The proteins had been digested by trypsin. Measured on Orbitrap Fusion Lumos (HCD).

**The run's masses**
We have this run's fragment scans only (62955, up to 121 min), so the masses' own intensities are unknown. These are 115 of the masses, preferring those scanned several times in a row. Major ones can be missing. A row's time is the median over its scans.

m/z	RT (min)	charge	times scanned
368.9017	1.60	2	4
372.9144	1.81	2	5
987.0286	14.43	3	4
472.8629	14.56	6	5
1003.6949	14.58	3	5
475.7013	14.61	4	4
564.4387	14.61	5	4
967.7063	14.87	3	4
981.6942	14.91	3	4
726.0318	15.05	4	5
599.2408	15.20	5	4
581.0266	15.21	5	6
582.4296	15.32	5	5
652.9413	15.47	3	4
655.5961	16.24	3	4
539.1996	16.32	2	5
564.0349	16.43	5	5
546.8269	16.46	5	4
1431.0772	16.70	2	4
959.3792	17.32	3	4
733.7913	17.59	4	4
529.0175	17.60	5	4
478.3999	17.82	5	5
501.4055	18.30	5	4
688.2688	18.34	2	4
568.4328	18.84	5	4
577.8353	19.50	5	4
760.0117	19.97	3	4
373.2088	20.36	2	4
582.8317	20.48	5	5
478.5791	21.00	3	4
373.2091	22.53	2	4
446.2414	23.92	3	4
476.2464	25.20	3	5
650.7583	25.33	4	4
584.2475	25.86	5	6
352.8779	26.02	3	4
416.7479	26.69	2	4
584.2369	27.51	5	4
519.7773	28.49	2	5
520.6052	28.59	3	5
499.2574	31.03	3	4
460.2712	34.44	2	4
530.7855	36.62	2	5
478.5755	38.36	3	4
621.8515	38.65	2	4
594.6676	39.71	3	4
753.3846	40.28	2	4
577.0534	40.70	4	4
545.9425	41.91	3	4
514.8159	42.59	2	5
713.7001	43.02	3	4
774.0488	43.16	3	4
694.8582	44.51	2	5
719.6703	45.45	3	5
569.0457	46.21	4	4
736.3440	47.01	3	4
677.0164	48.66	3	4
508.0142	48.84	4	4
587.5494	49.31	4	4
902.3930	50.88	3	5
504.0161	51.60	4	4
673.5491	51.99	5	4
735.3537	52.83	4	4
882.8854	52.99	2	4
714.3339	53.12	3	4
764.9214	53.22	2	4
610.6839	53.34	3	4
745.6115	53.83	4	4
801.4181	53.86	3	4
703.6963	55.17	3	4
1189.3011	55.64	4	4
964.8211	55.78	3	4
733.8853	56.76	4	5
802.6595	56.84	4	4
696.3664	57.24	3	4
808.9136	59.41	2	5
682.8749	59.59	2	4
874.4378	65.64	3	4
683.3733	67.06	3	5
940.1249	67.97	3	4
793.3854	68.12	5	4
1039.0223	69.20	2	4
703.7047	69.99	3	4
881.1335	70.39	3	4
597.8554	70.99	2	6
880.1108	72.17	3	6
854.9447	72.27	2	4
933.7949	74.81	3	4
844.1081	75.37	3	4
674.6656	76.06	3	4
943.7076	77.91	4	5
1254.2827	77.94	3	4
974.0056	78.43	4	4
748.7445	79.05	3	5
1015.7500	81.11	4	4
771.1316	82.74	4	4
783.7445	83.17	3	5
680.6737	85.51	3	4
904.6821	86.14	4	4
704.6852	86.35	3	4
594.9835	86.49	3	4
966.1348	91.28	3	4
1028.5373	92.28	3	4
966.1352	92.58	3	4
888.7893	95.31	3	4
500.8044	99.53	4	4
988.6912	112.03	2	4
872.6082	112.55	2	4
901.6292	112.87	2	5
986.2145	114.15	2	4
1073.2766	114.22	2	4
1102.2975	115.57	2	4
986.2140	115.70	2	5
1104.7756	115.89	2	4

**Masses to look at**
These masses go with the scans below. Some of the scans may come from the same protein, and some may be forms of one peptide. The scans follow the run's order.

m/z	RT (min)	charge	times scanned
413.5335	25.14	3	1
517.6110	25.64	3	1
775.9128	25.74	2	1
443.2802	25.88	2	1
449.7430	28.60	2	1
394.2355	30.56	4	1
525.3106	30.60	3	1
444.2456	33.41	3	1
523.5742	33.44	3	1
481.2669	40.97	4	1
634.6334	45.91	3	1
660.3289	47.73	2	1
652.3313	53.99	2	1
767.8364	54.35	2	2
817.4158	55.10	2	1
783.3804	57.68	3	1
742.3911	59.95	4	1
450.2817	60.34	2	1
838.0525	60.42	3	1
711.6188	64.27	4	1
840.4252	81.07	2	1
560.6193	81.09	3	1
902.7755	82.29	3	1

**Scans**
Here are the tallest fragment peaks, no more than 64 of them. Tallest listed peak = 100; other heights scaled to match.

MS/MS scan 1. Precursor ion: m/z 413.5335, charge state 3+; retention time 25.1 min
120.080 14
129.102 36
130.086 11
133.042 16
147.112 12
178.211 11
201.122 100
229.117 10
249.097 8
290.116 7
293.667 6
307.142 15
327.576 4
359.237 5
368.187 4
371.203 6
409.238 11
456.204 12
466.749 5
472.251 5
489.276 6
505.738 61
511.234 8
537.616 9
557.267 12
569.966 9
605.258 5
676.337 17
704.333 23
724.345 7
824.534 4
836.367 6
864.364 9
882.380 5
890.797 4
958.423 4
Match: DLVRDEGFC[Carbamidomethyl]K
Est. probability: 0.99
Annotation: 201.122 a2; 505.738 y8++; 129.102 y1-H2O; 133.042 immonium C(cam); 307.142 y2; 120.080 immonium F; 147.112 y1; 456.204 y7++; 130.086 y1-NH3; 229.117 b2; 511.234 y4; 290.116 y2-NH3; 371.203 int VRD

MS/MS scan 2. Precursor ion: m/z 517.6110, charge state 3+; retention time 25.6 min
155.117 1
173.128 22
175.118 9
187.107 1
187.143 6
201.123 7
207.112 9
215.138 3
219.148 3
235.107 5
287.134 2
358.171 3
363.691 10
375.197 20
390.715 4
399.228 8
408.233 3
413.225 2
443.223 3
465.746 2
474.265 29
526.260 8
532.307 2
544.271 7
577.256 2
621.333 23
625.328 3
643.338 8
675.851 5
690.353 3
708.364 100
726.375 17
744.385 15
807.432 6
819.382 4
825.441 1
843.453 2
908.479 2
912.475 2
Match: SLKEGQTVSFVAER
Est. probability: 0.99
Annotation: 708.364 y6; 474.265 y4; 621.333 y5; 173.128 a2; 375.197 y3; 726.375 b7-H2O; 744.385 b7; 363.691 b7-H2O++; 175.118 y1; 207.112 int SF-CO; 643.338 b6; 201.123 b2; 807.432 y7; 235.107 int SF; 675.851 y12++; 625.328 b6-H2O; 358.171 y3-NH3; 690.353 y6-H2O; 443.223 int KEGQ; 908.479 y8; 912.475 b9-H2O; 287.134 y2-NH3; 413.225 b8-H2O++; 465.746 b9++; 843.453 b8; 825.441 b8-H2O; 187.107 int VS

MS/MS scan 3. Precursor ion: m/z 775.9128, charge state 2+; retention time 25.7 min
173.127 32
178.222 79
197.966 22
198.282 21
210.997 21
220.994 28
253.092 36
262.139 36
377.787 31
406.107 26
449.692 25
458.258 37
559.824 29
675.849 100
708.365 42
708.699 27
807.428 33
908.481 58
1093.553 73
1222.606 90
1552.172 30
The same neutral mass as scan 2, at another charge and at about the same time. Shared peaks include that scan's y6, y7, y8 and y12++.
Match: SLKEGQTVSFVAER
Est. probability: 0.90
Annotation: 675.849 y12++; 1222.606 y11; 1093.553 y10; 908.481 y8; 708.365 y6; 458.258 b4; 807.428 y7; 173.127 a2

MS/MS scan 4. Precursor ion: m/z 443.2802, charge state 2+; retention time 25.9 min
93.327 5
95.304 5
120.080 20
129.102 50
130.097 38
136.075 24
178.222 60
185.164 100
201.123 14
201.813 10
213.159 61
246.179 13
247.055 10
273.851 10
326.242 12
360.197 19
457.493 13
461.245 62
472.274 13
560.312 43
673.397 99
Match: VILVTGAGR
Est. probability: 0.99
Annotation: 185.164 a2; 673.397 y7; 461.245 y5; 213.159 b2; 560.312 y6; 360.197 y4; 201.123 int VT; 326.242 b3

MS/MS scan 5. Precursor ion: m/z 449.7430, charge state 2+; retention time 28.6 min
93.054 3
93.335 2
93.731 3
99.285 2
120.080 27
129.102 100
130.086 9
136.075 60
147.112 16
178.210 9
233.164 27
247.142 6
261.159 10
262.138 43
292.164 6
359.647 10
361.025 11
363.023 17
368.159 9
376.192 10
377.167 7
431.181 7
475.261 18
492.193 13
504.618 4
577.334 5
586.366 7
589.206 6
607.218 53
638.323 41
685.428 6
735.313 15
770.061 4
Match: FLYVSNR
Est. probability: 0.45
Annotation: 136.075 immonium Y; 638.323 y5; 233.164 a2; 120.080 immonium F; 475.261 y4; 261.159 b2; 376.192 y3

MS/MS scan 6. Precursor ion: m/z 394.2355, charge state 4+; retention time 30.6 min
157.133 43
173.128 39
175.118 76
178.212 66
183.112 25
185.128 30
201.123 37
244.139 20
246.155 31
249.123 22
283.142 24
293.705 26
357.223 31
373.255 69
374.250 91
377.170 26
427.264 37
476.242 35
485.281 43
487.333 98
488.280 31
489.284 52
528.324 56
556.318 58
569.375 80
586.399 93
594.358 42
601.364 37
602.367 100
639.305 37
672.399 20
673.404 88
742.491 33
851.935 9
Match: SRLQAFEGVVIAKR
Est. probability: 0.99
Annotation: 487.333 y4; 586.399 y5; 374.250 y3; 569.375 y5-NH3; 175.118 y1; 556.318 b5; 528.324 a5; 157.133 int IA-CO; 485.281 b4; 427.264 y8-H2O++; 742.491 y7; 357.223 b3; 185.128 int IA; 293.705 y5++; 244.139 b2

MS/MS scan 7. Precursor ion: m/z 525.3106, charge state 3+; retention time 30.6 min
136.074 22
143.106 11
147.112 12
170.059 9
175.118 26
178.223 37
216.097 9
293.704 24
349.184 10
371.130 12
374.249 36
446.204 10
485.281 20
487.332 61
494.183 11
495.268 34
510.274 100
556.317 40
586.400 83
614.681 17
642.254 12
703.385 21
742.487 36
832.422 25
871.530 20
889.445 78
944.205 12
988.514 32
The same neutral mass as scan 6, in a different charge state and at about the same time. Recurring here: scan 6's b4, b5, y1, y3, y4, y5, y5++ and y7.
Match: SRLQAFEGVVIAKR
Est. probability: 0.99
Annotation: 586.400 y5; 889.445 b8; 487.332 y4; 556.317 b5; 374.249 y3; 742.487 y7; 988.514 b9; 175.118 y1; 832.422 b7; 293.704 y5++; 703.385 b6; 871.530 y8; 485.281 b4

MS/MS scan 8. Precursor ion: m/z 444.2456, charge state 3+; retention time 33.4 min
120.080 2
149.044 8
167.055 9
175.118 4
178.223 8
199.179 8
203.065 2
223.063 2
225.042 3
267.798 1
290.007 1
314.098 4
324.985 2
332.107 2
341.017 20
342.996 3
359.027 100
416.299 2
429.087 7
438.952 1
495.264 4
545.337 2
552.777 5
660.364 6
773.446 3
Match: LIDSELDELKR
Est. probability: 0.99
Annotation: 199.179 a2; 660.364 y5; 552.777 y9++; 495.264 y8++; 175.118 y1; 773.446 y6; 416.299 y3; 545.337 y4

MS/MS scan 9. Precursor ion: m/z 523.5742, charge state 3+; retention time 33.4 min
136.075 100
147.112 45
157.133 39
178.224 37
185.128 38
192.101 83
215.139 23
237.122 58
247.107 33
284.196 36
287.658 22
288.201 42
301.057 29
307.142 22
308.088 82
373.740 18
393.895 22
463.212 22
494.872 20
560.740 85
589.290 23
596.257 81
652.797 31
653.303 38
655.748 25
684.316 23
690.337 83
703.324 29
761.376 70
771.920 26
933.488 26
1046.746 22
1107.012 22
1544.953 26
Match: YTLAADM[Oxidation]THEIC[Carbamidomethyl]K
Est. probability: 0.99
Annotation: 136.075 immonium Y; 560.740 y9++; 596.257 y10++; 237.122 a2; 147.112 y1; 653.303 y11++ M+1; 247.107 b2-H2O; 652.797 y11++; 703.324 y12++; 307.142 y2
Probably mixed in: IGLATADDIR, 2+, precursor 522.79. Ions: 284.196 b3; 288.201 y2; 589.290 y5; 690.337 y6; 761.376 y7

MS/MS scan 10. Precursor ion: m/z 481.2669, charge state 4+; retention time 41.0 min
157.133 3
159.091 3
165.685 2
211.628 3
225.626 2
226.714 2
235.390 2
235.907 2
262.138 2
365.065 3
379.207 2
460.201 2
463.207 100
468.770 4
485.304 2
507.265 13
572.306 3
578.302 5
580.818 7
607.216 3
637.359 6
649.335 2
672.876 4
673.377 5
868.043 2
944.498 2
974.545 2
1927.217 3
Match: HALQGAALWDEVKDKLK
Est. probability: 0.90
Annotation: 507.265 b5; 580.818 y9++; 637.359 y10++; 673.377 y11++ M+1; 578.302 b6; 672.876 y11++; 572.306 y9-NH3++; 159.091 immonium W; 974.545 y8; 225.626 b4++; 649.335 b7; 485.304 y4-H2O

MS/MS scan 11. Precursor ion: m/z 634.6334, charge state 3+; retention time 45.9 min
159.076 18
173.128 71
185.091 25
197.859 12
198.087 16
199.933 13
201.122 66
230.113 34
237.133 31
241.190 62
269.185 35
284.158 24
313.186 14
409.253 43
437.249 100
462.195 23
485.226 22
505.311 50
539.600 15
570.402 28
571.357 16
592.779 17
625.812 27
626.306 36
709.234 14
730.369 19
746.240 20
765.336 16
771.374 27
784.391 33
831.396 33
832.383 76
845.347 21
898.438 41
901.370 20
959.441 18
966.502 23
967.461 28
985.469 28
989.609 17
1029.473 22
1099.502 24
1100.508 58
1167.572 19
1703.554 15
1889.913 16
Match: SAAMENVVAALC[Carbamidomethyl]GASGEKH
Est. probability: 0.90
Annotation: 1100.508 y11; 230.113 b3; 771.374 y15++; 1029.473 y10; 845.347 y8; 159.076 b2
Probably mixed in: SIVHPSYNSNTLNNDIM[Oxidation]LIKLK, 4+, precursor 633.34. Ions: 201.122 b2; 437.249 b4; 784.391 b7; 898.438 b8; 985.469 b9

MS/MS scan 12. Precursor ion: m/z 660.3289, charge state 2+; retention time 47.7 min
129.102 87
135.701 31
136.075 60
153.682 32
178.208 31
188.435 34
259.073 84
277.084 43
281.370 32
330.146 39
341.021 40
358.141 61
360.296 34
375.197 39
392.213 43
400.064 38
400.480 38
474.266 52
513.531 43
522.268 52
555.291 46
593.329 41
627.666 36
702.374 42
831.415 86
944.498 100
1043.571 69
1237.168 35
Match: EM[Oxidation]VLEDLVAER
Est. probability: 0.99
Annotation: 944.498 y8; 831.415 y7; 259.073 b2-H2O; 1043.571 y9; 358.141 b3-H2O; 474.266 y4; 277.084 b2; 702.374 y6; 375.197 y3

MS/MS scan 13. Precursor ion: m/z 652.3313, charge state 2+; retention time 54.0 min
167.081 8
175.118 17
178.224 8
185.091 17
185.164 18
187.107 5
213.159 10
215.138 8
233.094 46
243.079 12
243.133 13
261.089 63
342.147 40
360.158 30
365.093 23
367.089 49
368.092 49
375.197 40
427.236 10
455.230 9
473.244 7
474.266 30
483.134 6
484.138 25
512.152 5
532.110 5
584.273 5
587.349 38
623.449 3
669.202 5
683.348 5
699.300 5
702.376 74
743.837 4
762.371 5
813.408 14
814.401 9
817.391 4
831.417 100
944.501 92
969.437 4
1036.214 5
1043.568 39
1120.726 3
Against scan 12, this peptide measures about 16.00 Da lighter. The peaks in common include that scan's y3, y4, y6, y7, y8 and y9. Shifted by that mass: that scan's b2 to 261.089.
Match: EMVLEDLVAER
Est. probability: 0.99
Annotation: 831.417 y7; 944.501 y8; 702.376 y6; 261.089 b2; 233.094 a2; 342.147 b3-H2O; 375.197 y3; 1043.568 y9; 587.349 y5; 474.266 y4; 360.158 b3; 185.164 int VL-CO; 175.118 y1; 813.408 y7-H2O; 243.133 int LE; 243.079 b2-H2O; 213.159 int VL; 455.230 b4-H2O; 215.138 int LE-CO; 473.244 b4; 584.273 b5-H2O; 699.300 b6-H2O

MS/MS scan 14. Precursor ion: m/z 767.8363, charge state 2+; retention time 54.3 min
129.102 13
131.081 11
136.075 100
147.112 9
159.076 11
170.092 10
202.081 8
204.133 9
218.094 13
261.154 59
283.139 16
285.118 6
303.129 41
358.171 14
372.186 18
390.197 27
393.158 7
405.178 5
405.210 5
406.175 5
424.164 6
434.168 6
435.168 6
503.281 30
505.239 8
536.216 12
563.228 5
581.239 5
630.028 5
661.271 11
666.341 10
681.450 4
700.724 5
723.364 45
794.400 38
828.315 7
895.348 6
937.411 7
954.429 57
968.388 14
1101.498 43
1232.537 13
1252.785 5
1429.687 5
Match: ELYADTHEDAEGGK
Est. probability: 0.55
Annotation: 136.075 immonium Y; 261.154 y3; 390.197 y4; 372.186 y4-H2O; 129.102 y1-H2O; 147.112 y1; 204.133 y2

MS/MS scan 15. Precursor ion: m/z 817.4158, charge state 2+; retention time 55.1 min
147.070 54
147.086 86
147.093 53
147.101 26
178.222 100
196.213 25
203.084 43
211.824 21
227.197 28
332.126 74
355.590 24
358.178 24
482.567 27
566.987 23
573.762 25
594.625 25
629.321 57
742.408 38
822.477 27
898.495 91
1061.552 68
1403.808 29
Match: MAELQYGVIPDLER
Est. probability: 0.90
Annotation: 898.495 y8; 332.126 b3; 1061.552 y9; 629.321 y5; 203.084 b2; 742.408 y6

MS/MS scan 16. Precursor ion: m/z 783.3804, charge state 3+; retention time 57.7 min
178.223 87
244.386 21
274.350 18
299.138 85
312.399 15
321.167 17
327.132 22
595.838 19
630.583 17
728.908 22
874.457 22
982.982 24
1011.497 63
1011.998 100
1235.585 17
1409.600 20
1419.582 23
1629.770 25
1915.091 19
Match: YYGGC[Carbamidomethyl]EYVDVVEQLAIDRAK
Est. probability: 0.60
Annotation: 1011.998 y18++ M+1; 299.138 a2; 1011.497 y18++; 982.982 y17++; 327.132 b2; 874.457 y15++

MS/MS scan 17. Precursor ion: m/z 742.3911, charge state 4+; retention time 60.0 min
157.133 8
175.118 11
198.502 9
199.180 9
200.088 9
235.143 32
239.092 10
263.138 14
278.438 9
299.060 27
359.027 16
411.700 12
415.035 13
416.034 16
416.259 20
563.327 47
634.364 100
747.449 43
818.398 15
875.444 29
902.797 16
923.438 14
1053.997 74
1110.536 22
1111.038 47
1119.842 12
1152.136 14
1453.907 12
Match: VYAGAPHGFAVTHAQQLNEDLLAFLQR
Est. probability: 0.90
Annotation: 634.364 y5; 1053.997 b20++; 563.327 y4; 1111.038 b21++ M+1; 747.449 y6; 235.143 a2; 1110.536 b21++; 416.259 y3; 818.398 b16++; 263.138 b2; 175.118 y1

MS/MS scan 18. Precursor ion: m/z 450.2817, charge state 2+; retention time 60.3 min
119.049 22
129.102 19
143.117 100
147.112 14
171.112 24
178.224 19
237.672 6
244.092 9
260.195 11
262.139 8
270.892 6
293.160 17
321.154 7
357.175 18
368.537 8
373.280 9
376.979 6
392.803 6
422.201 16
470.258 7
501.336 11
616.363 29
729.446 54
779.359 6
Match: GLLDQLLK
Est. probability: 0.99
Annotation: 143.117 a2; 729.446 y6; 616.363 y5; 171.112 b2; 129.102 y1-H2O; 357.175 int LDQ; 147.112 y1; 501.336 y4; 260.195 y2; 373.280 y3; 244.092 int DQ; 470.258 int LLDQ

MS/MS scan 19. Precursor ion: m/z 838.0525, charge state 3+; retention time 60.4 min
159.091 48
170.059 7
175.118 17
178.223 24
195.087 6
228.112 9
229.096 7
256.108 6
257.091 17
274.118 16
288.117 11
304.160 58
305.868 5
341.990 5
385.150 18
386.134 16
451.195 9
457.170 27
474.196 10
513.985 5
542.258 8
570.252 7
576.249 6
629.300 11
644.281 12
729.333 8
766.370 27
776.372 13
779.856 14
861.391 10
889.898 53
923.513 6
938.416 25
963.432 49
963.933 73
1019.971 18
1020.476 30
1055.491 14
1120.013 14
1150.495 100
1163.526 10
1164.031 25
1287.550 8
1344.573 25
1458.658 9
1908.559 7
Match: WSEALFGYTIGHPDGDLSFDER
Est. probability: 0.99
Annotation: 1150.495 y10; 963.933 y17++ M+1; 304.160 y2; 889.898 y16++; 963.432 y17++; 159.091 immonium W; 1020.476 y18++ M+1; 766.370 y6; 938.416 y8; 1164.031 y21++ M+1; 1344.573 y12; 1019.971 y18++; 385.150 b3-H2O; 175.118 y1; 274.118 b2; 1120.013 y20++; 779.856 y14++; 644.281 y11++; 288.117 int SEA; 1163.526 y21++; 474.196 b4; 861.391 y15++; 1287.550 y11; 729.333 y13++; 256.108 b2-H2O; 195.087 int GH

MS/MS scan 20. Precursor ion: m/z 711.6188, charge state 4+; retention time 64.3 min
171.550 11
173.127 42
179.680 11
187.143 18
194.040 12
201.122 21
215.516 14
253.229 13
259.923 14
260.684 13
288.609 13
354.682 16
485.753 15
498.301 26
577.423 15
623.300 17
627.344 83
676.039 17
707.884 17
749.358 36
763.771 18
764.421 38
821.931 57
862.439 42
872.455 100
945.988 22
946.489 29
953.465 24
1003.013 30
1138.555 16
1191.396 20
Match: LRVEEPDNFTDIQEVEQEIER[Methyl]LK
Est. probability: 0.10
Not ruled out: LRVEEPDNFTDIQEVEQE[Methyl]IERLK (0.05); LRVEEPDNFTDIQEVEQEIE[Methyl]RLK (0.05); LRVEEPDNFTDIQE[Methyl]VEQEIERLK (0.05)
Annotation (best match): 872.455 y14++; 627.344 b5; 821.931 y13++; 764.421 y12++; 1003.013 y16++; 946.489 y15++ M+1; 498.301 b4; 953.465 b8; 945.988 y15++; 707.884 y11++

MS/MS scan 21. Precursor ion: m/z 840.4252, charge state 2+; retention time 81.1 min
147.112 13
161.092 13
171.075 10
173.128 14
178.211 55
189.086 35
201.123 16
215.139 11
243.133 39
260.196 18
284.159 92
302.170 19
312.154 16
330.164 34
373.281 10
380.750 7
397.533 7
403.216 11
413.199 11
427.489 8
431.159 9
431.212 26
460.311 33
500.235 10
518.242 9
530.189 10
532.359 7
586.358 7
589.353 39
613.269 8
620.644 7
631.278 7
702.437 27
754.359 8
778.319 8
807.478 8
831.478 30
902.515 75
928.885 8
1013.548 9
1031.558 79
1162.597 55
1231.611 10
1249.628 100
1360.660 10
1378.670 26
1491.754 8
Match: TSLESMEAEIESLLK
Est. probability: 0.99
Annotation: 1249.628 y11; 284.159 b3-H2O; 1031.558 y9; 902.515 y8; 1162.597 y10; 589.353 y5; 243.133 int LE; 189.086 b2; 330.164 int SLE; 460.311 y4; 831.478 y7; 702.437 y6; 431.212 b4; 1378.670 y12; 302.170 b3; 260.196 y2; 201.123 int SL; 312.154 int SLE-H2O; 173.128 int SL-CO; 161.092 a2; 147.112 y1; 403.216 a4; 215.139 int LE-CO; 413.199 b4-H2O; 1231.611 y11-H2O; 171.075 b2-H2O; 1360.660 y12-H2O; 373.281 y3; 500.235 b5-H2O; 1013.548 y9-H2O; 518.242 b5; 1491.754 y13; 778.319 b7; 631.278 b6-H2O

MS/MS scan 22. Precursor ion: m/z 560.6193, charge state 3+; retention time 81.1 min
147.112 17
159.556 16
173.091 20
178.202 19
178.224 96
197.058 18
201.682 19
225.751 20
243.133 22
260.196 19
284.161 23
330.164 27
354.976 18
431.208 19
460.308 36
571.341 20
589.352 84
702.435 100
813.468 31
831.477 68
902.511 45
The same neutral mass as scan 21, at another charge and at about the same time. The peaks in common include scan 21's b4, y1, y2, y4, y5, y6, y7 and y8.
Match: TSLESMEAEIESLLK
Est. probability: 0.99
Annotation: 702.435 y6; 589.352 y5; 831.477 y7; 902.511 y8; 460.308 y4; 813.468 y7-H2O; 330.164 int SLE; 284.161 b3-H2O; 243.133 int LE; 571.341 y5-H2O; 431.208 b4; 260.196 y2; 147.112 y1

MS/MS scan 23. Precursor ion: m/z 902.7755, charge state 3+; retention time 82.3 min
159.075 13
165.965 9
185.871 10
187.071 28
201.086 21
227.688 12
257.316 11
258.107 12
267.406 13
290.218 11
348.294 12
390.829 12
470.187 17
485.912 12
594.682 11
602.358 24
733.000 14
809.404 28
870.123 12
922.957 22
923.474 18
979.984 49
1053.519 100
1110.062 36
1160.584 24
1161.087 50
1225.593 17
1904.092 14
Match: DAAETLFNNLFFSAERYDLSAVGR
Est. probability: 0.90
Annotation: 1053.519 y18++; 1161.087 y20++ M+1; 979.984 y17++; 1110.062 y19++; 187.071 b2; 809.404 y14++; 1160.584 y20++; 602.358 y6; 922.957 y16++; 201.086 int AE; 470.187 b5-H2O; 159.075 a2; 258.107 b3

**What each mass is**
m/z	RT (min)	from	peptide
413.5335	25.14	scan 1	DLVRDEGFC[Carbamidomethyl]K
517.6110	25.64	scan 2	SLKEGQTVSFVAER
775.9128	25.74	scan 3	SLKEGQTVSFVAER
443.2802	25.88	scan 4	VILVTGAGR
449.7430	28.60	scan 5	FLYVSNR (only a guess)
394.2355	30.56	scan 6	SRLQAFEGVVIAKR
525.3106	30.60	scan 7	SRLQAFEGVVIAKR
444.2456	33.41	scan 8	LIDSELDELKR
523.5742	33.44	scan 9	YTLAADM[Oxidation]THEIC[Carbamidomethyl]K
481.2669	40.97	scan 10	HALQGAALWDEVKDKLK
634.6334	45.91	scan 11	SAAMENVVAALC[Carbamidomethyl]GASGEKH
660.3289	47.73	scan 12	EM[Oxidation]VLEDLVAER
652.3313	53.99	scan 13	EMVLEDLVAER
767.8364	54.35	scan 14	ELYADTHEDAEGGK (uncertain)
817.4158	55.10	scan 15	MAELQYGVIPDLER
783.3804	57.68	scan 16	YYGGC[Carbamidomethyl]EYVDVVEQLAIDRAK (uncertain)
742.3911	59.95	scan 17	VYAGAPHGFAVTHAQQLNEDLLAFLQR
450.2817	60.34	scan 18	GLLDQLLK
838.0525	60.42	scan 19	WSEALFGYTIGHPDGDLSFDER
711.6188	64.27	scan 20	LRVEEPDNFTDIQEVEQEIER[Methyl]LK (only a guess)
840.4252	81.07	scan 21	TSLESMEAEIESLLK
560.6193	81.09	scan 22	TSLESMEAEIESLLK
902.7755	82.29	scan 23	DAAETLFNNLFFSAERYDLSAVGR